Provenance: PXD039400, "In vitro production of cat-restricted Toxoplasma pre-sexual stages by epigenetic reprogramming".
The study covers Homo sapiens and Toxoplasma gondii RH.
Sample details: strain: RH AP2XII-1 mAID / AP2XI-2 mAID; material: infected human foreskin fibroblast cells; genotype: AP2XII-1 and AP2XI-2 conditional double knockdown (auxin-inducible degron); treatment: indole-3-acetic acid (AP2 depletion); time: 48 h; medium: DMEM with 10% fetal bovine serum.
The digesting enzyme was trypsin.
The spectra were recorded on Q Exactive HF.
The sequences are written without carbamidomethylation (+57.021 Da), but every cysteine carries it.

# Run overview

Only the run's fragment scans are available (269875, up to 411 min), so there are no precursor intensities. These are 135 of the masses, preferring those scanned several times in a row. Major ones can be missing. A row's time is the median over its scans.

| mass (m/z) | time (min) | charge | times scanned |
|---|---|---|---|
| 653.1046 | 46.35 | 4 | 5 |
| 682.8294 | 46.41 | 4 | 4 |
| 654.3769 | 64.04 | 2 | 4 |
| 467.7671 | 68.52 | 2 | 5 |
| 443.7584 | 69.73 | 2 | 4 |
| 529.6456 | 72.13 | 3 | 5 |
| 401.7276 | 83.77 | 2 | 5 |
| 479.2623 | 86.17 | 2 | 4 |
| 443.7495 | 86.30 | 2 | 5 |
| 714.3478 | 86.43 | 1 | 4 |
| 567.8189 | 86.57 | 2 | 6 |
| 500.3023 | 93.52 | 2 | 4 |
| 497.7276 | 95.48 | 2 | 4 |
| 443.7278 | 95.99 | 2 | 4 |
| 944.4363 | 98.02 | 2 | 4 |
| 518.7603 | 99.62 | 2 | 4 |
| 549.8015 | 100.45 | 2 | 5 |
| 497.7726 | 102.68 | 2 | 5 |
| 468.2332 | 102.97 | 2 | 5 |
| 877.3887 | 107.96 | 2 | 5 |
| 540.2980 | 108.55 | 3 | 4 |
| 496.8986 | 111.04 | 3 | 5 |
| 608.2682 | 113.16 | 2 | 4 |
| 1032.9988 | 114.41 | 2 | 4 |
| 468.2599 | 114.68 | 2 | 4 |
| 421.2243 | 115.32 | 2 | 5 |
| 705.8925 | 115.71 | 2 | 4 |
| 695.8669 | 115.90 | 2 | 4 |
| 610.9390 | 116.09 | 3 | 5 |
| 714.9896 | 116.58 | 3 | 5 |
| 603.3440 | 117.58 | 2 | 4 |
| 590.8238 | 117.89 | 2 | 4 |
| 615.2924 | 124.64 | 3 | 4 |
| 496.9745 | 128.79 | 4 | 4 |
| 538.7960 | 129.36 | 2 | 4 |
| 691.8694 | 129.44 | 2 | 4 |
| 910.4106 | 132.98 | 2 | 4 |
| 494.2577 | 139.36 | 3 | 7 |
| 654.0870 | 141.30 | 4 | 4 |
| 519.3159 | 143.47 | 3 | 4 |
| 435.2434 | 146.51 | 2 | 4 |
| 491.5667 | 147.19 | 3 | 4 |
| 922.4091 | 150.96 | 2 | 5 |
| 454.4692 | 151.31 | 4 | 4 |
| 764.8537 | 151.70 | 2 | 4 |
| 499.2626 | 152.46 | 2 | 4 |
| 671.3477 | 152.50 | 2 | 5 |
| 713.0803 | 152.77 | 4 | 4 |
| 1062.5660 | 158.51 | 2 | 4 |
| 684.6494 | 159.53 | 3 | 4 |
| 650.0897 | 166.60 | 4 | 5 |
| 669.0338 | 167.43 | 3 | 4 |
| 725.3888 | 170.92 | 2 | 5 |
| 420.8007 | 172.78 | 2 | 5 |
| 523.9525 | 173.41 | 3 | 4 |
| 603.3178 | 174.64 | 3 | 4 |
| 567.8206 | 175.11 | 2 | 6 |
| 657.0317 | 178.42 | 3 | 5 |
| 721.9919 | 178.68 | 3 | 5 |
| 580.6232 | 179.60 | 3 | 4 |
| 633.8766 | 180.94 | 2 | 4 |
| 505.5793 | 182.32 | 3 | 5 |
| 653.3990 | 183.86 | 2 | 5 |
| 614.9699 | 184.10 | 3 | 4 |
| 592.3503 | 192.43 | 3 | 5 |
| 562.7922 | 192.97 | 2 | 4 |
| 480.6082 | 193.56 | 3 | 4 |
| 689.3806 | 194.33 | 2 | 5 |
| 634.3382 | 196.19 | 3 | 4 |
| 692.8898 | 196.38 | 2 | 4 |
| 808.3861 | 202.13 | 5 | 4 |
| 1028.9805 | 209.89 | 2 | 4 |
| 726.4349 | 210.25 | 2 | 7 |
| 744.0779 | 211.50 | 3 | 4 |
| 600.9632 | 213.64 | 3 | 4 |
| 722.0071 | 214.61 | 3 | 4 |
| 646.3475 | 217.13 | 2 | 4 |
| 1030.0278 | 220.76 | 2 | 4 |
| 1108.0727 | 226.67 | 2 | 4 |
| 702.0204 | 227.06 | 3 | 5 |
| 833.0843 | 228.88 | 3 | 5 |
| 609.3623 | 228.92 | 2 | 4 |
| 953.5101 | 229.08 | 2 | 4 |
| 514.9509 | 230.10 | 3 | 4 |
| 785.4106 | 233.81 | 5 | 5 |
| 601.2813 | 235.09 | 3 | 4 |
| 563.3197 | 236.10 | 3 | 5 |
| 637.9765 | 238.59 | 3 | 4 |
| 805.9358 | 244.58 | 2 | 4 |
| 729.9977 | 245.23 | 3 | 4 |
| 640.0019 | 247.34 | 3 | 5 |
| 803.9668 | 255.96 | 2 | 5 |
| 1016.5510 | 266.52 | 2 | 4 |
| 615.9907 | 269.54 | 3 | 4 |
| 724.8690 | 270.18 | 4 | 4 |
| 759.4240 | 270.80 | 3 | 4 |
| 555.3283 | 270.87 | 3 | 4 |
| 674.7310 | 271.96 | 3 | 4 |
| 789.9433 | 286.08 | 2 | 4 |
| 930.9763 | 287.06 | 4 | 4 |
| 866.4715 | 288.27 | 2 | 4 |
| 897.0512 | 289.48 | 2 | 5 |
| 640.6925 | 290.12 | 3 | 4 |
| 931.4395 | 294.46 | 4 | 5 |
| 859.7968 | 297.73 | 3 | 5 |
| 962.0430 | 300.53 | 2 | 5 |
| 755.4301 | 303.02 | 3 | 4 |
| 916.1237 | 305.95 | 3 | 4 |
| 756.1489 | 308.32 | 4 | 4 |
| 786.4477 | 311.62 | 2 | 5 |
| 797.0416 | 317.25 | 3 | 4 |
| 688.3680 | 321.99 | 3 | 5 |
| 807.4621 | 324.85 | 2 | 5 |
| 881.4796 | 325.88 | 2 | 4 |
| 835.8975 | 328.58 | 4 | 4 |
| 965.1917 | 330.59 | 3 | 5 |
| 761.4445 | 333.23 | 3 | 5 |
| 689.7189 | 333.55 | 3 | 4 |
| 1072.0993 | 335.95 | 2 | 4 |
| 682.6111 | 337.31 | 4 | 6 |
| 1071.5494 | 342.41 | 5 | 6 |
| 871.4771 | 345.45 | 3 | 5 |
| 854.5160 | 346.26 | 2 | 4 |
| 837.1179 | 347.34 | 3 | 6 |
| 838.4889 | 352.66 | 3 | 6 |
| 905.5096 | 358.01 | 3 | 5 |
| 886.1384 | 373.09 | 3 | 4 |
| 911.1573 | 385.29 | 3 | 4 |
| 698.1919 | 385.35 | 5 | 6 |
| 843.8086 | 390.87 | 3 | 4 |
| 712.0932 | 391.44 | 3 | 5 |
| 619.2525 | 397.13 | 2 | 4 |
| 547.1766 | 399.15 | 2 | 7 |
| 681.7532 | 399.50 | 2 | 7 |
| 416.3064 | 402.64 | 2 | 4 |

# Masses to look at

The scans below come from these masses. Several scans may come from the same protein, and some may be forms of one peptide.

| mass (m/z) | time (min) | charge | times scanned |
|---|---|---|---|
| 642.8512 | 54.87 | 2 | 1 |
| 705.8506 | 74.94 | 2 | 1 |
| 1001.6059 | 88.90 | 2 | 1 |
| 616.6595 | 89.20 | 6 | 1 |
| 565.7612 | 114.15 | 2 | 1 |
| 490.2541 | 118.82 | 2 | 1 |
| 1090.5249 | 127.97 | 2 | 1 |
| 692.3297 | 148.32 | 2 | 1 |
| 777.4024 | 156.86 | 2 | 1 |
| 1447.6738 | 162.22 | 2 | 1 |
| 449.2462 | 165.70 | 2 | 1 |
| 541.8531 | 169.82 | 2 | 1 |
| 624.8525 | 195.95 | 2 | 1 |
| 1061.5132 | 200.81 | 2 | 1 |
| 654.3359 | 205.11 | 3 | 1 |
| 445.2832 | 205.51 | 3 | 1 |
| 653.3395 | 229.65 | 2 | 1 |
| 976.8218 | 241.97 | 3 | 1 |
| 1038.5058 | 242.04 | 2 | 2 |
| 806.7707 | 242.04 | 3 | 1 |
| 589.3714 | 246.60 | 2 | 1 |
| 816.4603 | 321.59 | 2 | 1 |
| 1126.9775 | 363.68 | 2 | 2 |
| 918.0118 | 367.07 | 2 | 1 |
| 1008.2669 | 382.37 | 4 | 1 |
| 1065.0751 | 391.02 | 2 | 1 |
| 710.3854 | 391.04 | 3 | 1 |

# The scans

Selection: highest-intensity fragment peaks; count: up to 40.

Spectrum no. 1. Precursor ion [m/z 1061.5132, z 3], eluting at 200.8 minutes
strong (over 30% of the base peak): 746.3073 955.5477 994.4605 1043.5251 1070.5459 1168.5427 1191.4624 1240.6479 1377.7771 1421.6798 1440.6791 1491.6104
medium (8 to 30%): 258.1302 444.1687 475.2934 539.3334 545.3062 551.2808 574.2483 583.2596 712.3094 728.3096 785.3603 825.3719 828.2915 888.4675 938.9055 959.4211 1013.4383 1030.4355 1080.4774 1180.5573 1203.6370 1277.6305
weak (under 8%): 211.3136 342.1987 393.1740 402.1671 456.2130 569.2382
Explained peaks: none made
Match: no peptide assigned

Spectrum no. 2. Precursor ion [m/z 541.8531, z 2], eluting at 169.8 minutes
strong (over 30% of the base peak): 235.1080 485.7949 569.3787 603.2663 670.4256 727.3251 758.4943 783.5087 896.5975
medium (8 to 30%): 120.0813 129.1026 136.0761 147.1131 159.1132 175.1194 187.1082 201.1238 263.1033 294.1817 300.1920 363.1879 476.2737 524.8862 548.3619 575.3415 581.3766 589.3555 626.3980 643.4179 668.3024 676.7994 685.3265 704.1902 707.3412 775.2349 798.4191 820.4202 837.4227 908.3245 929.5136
Explained peaks: {"y1": 175.1194, "y5": 569.3787, "y6": 670.4256, "y7": 783.5087, "y8": 896.5975, "b2": 187.1082, "b3": 300.1920, "a2": 159.1132}
Match: SVLLTPALLR (confidence 0.99)

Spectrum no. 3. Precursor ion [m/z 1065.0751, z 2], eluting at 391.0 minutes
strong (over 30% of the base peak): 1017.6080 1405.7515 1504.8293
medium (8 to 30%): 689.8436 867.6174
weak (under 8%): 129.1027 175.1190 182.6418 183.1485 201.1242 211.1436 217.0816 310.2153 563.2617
Explained peaks: {"y1": 175.1190, "y9": 1017.6080, "y12": 1405.7515, "y13": 1504.8293, "a2": 201.1242, "int. PL-28": 183.1485, "int. PL": 211.1436, "int. PLV": 310.2153}
Match: DLADPLVMQELVEAFLVAR (confidence 0.60)

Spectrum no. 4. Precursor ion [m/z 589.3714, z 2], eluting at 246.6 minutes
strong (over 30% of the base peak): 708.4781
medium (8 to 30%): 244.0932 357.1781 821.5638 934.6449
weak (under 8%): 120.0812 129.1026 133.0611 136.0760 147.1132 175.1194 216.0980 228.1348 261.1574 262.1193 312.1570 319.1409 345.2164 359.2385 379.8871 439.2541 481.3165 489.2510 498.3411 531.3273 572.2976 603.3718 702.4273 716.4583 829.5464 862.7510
Explained peaks: {"y1": 175.1194, "y4": 498.3411, "y6": 708.4781, "y7": 821.5638, "y8": 934.6449, "b2": 244.0932, "b3": 357.1781, "y4-17": 481.3165, "a2": 216.0980}
Match: DQLLPLPILR (confidence 0.99)

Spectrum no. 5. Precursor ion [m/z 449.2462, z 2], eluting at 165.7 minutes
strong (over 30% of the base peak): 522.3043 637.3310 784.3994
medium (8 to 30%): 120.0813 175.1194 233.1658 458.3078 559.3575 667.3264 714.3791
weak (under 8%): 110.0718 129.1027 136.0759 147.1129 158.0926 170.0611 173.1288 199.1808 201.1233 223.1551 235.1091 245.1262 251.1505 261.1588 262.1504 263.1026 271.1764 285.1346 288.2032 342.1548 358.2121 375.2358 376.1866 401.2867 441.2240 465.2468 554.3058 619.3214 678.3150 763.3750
Explained peaks: {"y1": 175.1194, "y2": 262.1504, "y3": 375.2358, "y4": 522.3043, "y5": 637.3310, "y6": 784.3994, "b2": 261.1588, "b3": 376.1866, "y1-17": 158.0926, "y2-17": 245.1262, "y3-17": 358.2121, "y5-18": 619.3214, "a2": 233.1658, "int. LS-28": 173.1288, "int. LS": 201.1233, "int. FD-28": 235.1091, "int. FD": 263.1026, "immonium F": 120.0813}
Match: LFDFLSR (confidence 0.99)

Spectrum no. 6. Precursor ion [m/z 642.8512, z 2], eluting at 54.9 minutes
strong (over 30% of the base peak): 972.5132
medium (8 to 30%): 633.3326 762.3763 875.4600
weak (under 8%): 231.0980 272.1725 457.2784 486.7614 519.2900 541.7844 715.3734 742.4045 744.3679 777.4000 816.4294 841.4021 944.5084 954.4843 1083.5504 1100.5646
Explained peaks: {"y5": 519.2900, "y6": 633.3326, "y7": 762.3763, "y8": 875.4600, "y9": 972.5132, "y9^2": 486.7614, "y10": 1100.5646, "y7-18": 744.3679, "y10-17": 1083.5504, "y10-18^2": 541.7844}
Match: LAQPLENSVASR (confidence 0.99)

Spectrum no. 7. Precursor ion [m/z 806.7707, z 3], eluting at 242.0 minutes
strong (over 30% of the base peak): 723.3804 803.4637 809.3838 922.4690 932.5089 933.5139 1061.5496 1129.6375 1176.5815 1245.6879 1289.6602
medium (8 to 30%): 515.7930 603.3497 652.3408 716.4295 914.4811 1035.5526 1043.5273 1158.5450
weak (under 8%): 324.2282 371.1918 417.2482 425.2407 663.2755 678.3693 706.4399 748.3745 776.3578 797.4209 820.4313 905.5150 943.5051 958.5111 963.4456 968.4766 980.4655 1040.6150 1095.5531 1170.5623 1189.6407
Explained peaks: {"y3": 417.2482, "y5": 603.3497, "y6": 716.4295, "y7": 803.4637, "y8": 932.5089, "y9": 1061.5496, "y10": 1176.5815, "y11": 1289.6602, "b7": 652.3408, "b8": 723.3804, "b9": 820.4313, "b10": 933.5139, "b11^2": 515.7930, "b12": 1129.6375, "y8-18": 914.4811, "y9-18": 1043.5273, "y17-18^2": 943.5051, "y19-18^2": 1035.5526, "int. PVLD": 425.2407}
Match: GATTALHAPLPVLDEESLSVLER (confidence 0.99)

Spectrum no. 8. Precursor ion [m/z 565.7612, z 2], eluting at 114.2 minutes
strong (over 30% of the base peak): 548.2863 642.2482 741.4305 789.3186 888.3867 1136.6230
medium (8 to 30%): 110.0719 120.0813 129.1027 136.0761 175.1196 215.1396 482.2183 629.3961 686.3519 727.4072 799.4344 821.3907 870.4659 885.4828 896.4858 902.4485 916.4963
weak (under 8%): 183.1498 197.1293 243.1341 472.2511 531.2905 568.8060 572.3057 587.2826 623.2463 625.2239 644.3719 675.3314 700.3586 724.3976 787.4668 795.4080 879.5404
Explained peaks: {"y1": 175.1196, "y3": 482.2183, "y4": 642.2482, "y5": 789.3186, "y6": 888.3867, "b2": 243.1341, "y4-17": 625.2239, "a2": 215.1396, "immonium F": 120.0813}
Match: EIVFCCFR (confidence 0.99)

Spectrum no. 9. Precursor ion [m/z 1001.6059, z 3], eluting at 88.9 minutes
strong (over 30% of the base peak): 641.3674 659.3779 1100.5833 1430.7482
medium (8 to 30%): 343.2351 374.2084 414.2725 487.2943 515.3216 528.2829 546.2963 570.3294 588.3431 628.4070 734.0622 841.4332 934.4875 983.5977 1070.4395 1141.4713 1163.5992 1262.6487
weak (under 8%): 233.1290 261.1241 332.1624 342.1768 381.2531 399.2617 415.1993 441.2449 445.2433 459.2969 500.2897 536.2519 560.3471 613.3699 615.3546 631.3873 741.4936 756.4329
Explained peaks: none made
Match: unidentified

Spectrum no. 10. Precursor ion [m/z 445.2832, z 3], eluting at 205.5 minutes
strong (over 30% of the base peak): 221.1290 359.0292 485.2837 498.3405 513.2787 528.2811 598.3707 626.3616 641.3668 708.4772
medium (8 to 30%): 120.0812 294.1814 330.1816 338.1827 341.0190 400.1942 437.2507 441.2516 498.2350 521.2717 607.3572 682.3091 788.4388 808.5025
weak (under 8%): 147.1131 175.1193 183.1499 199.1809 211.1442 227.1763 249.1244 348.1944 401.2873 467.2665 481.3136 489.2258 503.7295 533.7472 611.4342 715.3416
Against scan 4, the neutral mass is about 156.10 Da heavier. Recurring here: scan 4's y1, y4 and y6. Moved by the same mass: that scan's b2 to 400.1942 (b3 here), b3 to 513.2787 (b4 here).
Explained peaks: {"y1": 175.1193, "y3": 401.2873, "y4": 498.3405, "y6": 708.4772, "b3": 400.1942, "b4": 513.2787, "b5": 626.3616, "y4-17": 481.3136, "a4": 485.2837, "a5": 598.3707}
Match: RDQLLPLPILR (confidence 0.99)
Probable co-eluting peptide: TFLSFFK [z=2] - y1 147.1131, b2 249.1244, y2 294.1814, y3 441.2516, y4 528.2811, y5 641.3668, y6 788.4388

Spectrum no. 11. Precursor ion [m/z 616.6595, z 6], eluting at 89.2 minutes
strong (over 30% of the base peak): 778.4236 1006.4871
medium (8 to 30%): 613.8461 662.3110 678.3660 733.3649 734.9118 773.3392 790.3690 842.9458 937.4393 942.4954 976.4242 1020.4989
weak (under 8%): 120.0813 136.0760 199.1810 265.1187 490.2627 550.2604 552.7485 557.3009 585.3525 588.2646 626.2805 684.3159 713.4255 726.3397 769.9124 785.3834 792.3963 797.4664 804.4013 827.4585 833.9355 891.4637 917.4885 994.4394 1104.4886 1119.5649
Explained peaks: none made
Match: not identified

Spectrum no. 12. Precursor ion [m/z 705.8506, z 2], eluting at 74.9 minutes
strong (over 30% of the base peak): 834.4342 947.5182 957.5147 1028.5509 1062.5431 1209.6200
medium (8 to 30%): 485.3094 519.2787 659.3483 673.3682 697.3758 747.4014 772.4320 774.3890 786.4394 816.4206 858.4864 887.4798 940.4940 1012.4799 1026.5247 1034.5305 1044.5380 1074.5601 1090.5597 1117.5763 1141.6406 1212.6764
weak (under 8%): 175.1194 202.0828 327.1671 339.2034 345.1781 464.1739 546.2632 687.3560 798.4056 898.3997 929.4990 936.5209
Explained peaks: {"y1": 175.1194, "y6": 747.4014, "y7": 834.4342, "y8": 947.5182, "y9": 1062.5431, "y10": 1209.6200, "b2": 202.0828, "b4": 464.1739, "y7-18": 816.4206, "y8-18": 929.4990, "y9-18": 1044.5380}
Match: SNFDISTQTIER (confidence 0.99)
Probable co-eluting peptide: QAALAGQILNEQR [z=2] - y4 546.2632, y5 659.3483, y6 772.4320, y8 957.5147, y9 1028.5509, y10 1141.6406, y11 1212.6764

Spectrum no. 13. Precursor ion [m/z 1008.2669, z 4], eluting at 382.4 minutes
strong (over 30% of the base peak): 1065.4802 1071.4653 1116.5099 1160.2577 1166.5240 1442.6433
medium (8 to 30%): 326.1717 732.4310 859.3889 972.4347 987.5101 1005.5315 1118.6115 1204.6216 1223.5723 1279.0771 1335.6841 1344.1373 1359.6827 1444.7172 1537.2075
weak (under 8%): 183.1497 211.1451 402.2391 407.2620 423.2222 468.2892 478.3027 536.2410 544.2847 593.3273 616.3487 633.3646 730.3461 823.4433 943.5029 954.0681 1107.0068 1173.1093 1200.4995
Explained peaks: {"y6": 544.2847, "y8": 730.3461, "y9": 859.3889, "y11": 1071.4653, "y11^2": 536.2410, "y12": 1200.4995, "y21^2": 972.4347, "y22^2": 1065.4802, "y24^2": 1166.5240, "y35^3": 1160.2577, "y23-18^2": 1107.0068, "int. LP-28": 183.1497, "int. LP": 211.1451, "int. PLD": 326.1717, "int. PLDP": 423.2222, "int. PPLVA": 478.3027, "int. PPLVAD": 593.3273, "int. PLDPPL": 633.3646}
Match: LLPLDPPLVADSILQLTTWGGHHLGGGAEPDEGEGAGPSR (confidence 0.60)

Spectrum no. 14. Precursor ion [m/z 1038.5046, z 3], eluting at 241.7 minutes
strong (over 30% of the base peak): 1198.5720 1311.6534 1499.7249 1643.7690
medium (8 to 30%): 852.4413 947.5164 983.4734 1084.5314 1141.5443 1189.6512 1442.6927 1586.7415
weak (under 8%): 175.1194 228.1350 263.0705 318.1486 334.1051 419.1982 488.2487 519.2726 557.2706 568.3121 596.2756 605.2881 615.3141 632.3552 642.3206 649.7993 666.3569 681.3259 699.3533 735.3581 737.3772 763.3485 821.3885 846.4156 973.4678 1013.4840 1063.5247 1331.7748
Explained peaks: {"y5": 519.2726, "y6": 666.3569, "y7": 737.3772, "y9": 947.5164, "y27^2": 1442.6927, "b2": 228.1350, "y14-17": 1499.7249, "b8-17": 852.4413, "int. PLAFAD": 615.3141}
Match: VQIPLSACEASQSSHSGYFDPLAFADVSK with an M+2 precursor (confidence 0.60)

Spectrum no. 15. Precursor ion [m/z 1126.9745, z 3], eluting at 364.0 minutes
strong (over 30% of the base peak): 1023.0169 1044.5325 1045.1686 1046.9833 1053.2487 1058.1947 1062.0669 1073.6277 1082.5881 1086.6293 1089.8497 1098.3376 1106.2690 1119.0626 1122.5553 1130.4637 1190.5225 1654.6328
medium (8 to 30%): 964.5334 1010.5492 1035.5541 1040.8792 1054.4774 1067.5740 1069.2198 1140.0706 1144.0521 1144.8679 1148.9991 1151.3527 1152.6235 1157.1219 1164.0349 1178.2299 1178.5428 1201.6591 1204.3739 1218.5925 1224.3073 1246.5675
Explained peaks: {"y11": 1082.5881, "b21^2": 1035.5541}
Match: SKM[Oxidation]SQVAPSLSALIGEAVGARLIAHAGSLTNLAK with an M+1 precursor (confidence 0.50)

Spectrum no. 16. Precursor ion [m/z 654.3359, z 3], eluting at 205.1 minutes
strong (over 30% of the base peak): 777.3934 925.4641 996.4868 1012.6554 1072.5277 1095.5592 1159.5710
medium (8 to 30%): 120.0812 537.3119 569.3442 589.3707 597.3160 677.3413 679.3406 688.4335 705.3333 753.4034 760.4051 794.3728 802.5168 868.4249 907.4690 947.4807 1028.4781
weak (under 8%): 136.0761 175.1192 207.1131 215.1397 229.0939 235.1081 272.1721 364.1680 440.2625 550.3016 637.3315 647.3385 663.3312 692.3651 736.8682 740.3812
Explained peaks: {"y1": 175.1192, "y2": 272.1721, "y5": 597.3160, "y7": 753.4034, "y8": 868.4249, "y9": 996.4868, "y10": 1095.5592, "y13^2": 736.8682, "b3": 229.0939, "immonium F": 120.0812, "immonium Y": 136.0761}
Match: GGNIFITYVQDVGSTHPR (confidence 0.99)

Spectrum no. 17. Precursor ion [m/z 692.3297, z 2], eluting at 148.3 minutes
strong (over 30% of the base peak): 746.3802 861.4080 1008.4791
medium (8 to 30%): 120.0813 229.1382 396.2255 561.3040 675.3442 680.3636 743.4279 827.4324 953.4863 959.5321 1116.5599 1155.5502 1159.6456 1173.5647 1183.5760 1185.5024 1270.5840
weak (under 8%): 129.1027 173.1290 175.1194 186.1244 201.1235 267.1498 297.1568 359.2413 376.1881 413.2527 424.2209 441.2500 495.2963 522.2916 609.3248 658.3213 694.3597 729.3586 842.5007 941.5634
Explained peaks: {"y1": 175.1194, "y3": 359.2413, "y5": 561.3040, "y6": 675.3442, "y7": 746.3802, "y8": 861.4080, "y9": 1008.4791, "y10": 1155.5502, "y11": 1270.5840, "b3": 376.1881, "y6-17": 658.3213, "y7-17": 729.3586, "a2": 201.1235, "immonium F": 120.0813}
Match: LDFFDANSDLAR (confidence 0.99)
Probable co-eluting peptide: LGGNVVVSLEGKPL [z=2] - b5 441.2500, y7 743.4279, y8 842.5007, y9 941.5634

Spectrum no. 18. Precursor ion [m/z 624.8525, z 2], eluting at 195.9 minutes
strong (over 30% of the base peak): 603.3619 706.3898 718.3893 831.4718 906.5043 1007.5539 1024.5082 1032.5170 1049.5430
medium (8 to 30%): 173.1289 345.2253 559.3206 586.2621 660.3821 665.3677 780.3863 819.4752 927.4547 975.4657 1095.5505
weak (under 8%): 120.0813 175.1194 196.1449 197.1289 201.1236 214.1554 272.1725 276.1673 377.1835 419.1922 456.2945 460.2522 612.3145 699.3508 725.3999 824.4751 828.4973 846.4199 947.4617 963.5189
Explained peaks: {"y1": 175.1194, "y3": 345.2253, "y4": 460.2522, "y5": 559.3206, "y6": 706.3898, "y7": 819.4752, "y8": 906.5043, "y9": 1007.5539, "a2": 214.1554, "immonium F": 120.0813}
Match: QITSLFVDLGR (confidence 0.99)

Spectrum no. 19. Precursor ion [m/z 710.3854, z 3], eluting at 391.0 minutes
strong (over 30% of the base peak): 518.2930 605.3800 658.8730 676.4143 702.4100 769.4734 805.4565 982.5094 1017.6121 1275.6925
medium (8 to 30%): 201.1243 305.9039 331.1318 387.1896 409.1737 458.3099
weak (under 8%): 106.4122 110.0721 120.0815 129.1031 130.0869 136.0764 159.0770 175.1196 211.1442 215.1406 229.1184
Explained peaks: {"y1": 175.1196, "y4": 458.3099, "y5": 605.3800, "y6": 676.4143, "y7": 805.4565, "y9": 1017.6121, "b2": 229.1184, "a2": 201.1243, "int. PL": 211.1442, "immonium F": 120.0815}
Match: DLADPLVMQELVEAFLVAR (confidence 0.90)

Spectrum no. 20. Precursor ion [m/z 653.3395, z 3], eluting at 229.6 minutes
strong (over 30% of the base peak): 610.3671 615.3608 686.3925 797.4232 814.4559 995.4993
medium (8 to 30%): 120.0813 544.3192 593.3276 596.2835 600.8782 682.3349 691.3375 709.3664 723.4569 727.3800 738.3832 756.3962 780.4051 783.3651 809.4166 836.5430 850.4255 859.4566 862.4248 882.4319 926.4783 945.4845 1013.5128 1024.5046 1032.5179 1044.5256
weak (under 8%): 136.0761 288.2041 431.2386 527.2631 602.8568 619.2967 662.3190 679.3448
Explained peaks: {"y3": 431.2386, "y4": 544.3192, "y5": 615.3608, "y6": 686.3925, "y7": 814.4559, "y8": 945.4845, "y9": 1032.5179, "b4": 527.2631, "b6": 727.3800, "b8": 926.4783, "b9": 1013.5128, "y7-17": 797.4232, "b5-18": 596.2835, "b6-18": 709.3664, "b7-18": 780.4051, "b9-18": 995.4993, "immonium F": 120.0813}
Match: EFLHSIAQSMQAALQQR (confidence 0.99)

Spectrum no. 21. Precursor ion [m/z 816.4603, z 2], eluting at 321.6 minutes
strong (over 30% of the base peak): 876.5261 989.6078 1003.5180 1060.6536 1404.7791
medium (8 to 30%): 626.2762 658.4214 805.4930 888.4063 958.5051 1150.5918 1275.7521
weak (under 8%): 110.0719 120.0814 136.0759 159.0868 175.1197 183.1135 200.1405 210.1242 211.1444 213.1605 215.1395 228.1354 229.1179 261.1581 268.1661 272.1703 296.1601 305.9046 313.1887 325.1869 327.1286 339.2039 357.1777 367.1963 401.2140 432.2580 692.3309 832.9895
Explained peaks: {"y1": 175.1197, "y4": 432.2580, "y6": 658.4214, "y7": 805.4930, "y8": 876.5261, "y9": 989.6078, "y10": 1060.6536, "y12": 1275.7521, "y13": 1404.7791, "b2": 228.1354, "b3": 357.1777, "b2-18": 210.1242, "b6-17": 626.2762, "a2": 200.1405, "int. VE": 229.1179, "int. FL": 261.1581, "int. QAL": 313.1887, "immonium F": 120.0814}
Match: QVESQALAFLLSAVR (confidence 0.99)

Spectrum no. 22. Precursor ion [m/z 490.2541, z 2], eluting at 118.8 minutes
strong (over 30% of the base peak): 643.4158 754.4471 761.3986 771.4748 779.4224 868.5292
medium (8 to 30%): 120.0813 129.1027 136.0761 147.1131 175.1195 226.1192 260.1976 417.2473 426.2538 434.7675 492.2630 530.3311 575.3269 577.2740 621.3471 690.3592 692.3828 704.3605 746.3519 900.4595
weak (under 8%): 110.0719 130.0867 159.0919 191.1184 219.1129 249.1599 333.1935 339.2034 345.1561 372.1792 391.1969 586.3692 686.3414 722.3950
Explained peaks: {"y1": 175.1195, "y3": 391.1969, "y4": 577.2740, "y5": 690.3592, "y6": 761.3986, "b2": 219.1129, "a2": 191.1184, "immonium F": 120.0813, "immonium W": 159.0919}
Match: AFALWSER (confidence 0.99)

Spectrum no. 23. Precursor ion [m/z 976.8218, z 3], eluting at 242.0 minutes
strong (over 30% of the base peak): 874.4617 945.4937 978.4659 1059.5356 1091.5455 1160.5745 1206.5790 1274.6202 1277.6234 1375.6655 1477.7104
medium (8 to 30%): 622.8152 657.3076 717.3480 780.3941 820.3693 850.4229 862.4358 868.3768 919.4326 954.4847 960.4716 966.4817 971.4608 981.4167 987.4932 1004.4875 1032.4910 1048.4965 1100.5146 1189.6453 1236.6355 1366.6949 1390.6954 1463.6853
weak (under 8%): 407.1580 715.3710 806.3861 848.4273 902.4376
Explained peaks: {"y8": 874.4617, "y9": 945.4937, "y10": 1059.5356, "y11": 1160.5745, "y12": 1274.6202, "y13": 1375.6655, "b3": 407.1580, "y18-17^2": 987.4932, "b7-17": 820.3693}
Match: YDQVFLATTSQWLTNTNAPSTIEATR (confidence 0.90)

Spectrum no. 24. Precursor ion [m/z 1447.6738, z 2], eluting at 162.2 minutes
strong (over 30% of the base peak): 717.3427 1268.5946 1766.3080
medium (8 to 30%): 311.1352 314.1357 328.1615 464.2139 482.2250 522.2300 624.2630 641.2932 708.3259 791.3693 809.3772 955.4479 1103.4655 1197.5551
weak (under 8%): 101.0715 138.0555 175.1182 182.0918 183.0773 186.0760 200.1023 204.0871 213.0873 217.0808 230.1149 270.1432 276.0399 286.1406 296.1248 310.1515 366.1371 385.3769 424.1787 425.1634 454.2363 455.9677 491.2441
Explained peaks: none made
Match: none found

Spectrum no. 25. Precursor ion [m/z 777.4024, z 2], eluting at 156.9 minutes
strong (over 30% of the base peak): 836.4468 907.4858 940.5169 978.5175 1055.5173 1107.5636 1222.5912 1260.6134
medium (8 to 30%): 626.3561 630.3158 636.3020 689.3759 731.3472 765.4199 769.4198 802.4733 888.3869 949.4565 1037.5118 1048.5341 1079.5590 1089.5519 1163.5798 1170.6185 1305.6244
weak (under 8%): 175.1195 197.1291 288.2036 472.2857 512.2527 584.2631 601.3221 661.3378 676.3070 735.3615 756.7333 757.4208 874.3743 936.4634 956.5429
Explained peaks: none made
Match: unidentified

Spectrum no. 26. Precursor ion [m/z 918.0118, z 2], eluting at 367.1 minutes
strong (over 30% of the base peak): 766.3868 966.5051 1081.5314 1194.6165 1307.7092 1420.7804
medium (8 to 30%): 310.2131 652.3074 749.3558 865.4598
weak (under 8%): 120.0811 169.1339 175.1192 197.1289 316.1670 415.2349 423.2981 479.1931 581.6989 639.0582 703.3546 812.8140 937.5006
Explained peaks: {"y1": 175.1192, "y5": 766.3868, "y6": 865.4598, "y7": 966.5051, "y8": 1081.5314, "y9": 1194.6165, "y10": 1307.7092, "y11": 1420.7804, "b3": 316.1670, "b4": 415.2349, "y4-17": 652.3074, "y5-17": 749.3558, "int. PV-28": 169.1339, "int. PV": 197.1289, "int. PVL": 310.2131, "int. PVLL": 423.2981, "int. PW[Dioxidation]Y": 479.1931, "immonium F": 120.0811}
Match: AFPVLLLDTVPW[Dioxidation]YLR (confidence 0.85)

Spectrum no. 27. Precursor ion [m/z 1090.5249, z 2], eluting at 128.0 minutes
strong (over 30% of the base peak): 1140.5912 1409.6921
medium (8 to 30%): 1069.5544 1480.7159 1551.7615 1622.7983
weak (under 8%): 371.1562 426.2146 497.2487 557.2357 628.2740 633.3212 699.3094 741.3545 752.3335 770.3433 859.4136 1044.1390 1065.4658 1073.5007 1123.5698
Explained peaks: {"y5": 633.3212, "y7": 859.4136, "y9": 1069.5544, "y10": 1140.5912, "y13": 1409.6921, "y14": 1480.7159, "y15": 1551.7615, "y16": 1622.7983, "b4": 371.1562, "b5": 557.2357, "b6": 628.2740, "b7": 699.3094, "b8": 770.3433, "y10-17": 1123.5698, "b8-18": 752.3335, "int. PAWA": 426.2146, "int. PAWAA": 497.2487}
Match: DSPAWAAAPGDAPLPETVEER with an M+1 precursor (confidence 0.90)

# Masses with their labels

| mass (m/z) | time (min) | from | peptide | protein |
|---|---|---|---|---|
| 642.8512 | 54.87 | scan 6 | LAQPLENSVASR | Uncharacterized protein (B9QNY7) |
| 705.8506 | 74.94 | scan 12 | SNFDISTQTIER | Exosome complex exonuclease, putative (B9Q7M0) |
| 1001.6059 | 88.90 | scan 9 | unassigned | - |
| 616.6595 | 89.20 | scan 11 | unassigned | - |
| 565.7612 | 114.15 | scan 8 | EIVFCCFR | Uncharacterized protein (B9QH98) |
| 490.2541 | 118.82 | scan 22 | AFALWSER | Uncharacterized protein (B9QH98) |
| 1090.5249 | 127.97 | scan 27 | DSPAWAAAPGDAPLPETVEER with an M+1 precursor | Uncharacterized protein (B9QH98) |
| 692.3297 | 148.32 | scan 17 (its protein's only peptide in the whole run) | LDFFDANSDLAR | Acyl-CoA:cholesterol acyltransferase alpha ACAT1-alpha (B9QNV5) (rests on one peptide) |
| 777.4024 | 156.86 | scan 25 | unassigned | - |
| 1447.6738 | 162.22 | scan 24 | unassigned | - |
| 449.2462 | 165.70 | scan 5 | LFDFLSR | AROM polypeptide (Q6W3D0) |
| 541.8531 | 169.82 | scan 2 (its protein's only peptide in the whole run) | SVLLTPALLR | RNA methyltransferase, TrmH family protein (V5B8B2) (rests on one peptide) |
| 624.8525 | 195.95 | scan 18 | QITSLFVDLGR | Uncharacterized protein (B9QH98) |
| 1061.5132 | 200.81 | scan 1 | unassigned | - |
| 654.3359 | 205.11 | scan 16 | GGNIFITYVQDVGSTHPR | AROM polypeptide (Q6W3D0) |
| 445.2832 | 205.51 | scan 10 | RDQLLPLPILR | Uncharacterized protein (B9QH98) |
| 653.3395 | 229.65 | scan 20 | EFLHSIAQSMQAALQQR | Uncharacterized protein (B9QH98) |
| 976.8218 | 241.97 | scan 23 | YDQVFLATTSQWLTNTNAPSTIEATR | Uncharacterized protein (B9QH98) |
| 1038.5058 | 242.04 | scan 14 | VQIPLSACEASQSSHSGYFDPLAFADVSK with an M+2 precursor (uncertain) | AROM polypeptide (Q6W3D0), if the peptide is right |
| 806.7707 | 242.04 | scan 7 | GATTALHAPLPVLDEESLSVLER | Uncharacterized protein (B9QH98) |
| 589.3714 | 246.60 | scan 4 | DQLLPLPILR | Uncharacterized protein (B9QH98) |
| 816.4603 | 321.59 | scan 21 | QVESQALAFLLSAVR | AROM polypeptide (Q6W3D0) |
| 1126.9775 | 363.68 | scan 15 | SKM[Oxidation]SQVAPSLSALIGEAVGARLIAHAGSLTNLAK with an M+1 precursor (only a guess) | NOP56, if the peptide is right |
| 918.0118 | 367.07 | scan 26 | AFPVLLLDTVPW[Dioxidation]YLR | PIGT |
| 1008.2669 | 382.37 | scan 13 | LLPLDPPLVADSILQLTTWGGHHLGGGAEPDEGEGAGPSR (uncertain) | Uncharacterized protein (B9QH98), if the peptide is right |
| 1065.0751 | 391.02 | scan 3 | DLADPLVMQELVEAFLVAR (uncertain) | Exosome complex exonuclease, putative (B9Q7M0), if the peptide is right |
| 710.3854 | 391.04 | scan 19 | DLADPLVMQELVEAFLVAR | Exosome complex exonuclease, putative (B9Q7M0) |

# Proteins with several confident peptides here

- Scans 4, 7, 8, 10, 18, 20, 22, 23 and 27: 9 peptides of Uncharacterized protein (BN1205_052350, B9QH98, Toxoplasma gondii). These scans cover residues 8-30, 537-547, 568-588, 616-632, 1117-1127, 1288-1321 and 1341-1348 of its 1410 residues. Scan 13 may belong here too.
- Scans 5, 16 and 21: 3 peptides of AROM polypeptide (Q6W3D0, Toxoplasma gondii). These scans cover residues 429-435, 666-683 and 1945-1959 of its 3332 residues. Scan 14 may belong here too.
- Scans 12 and 19: 2 peptides of Exosome complex exonuclease, putative (BN1205_065700, B9Q7M0, Toxoplasma gondii). These scans cover residues 308-319 and 333-351 of its 356 residues. Scan 3 may belong here too.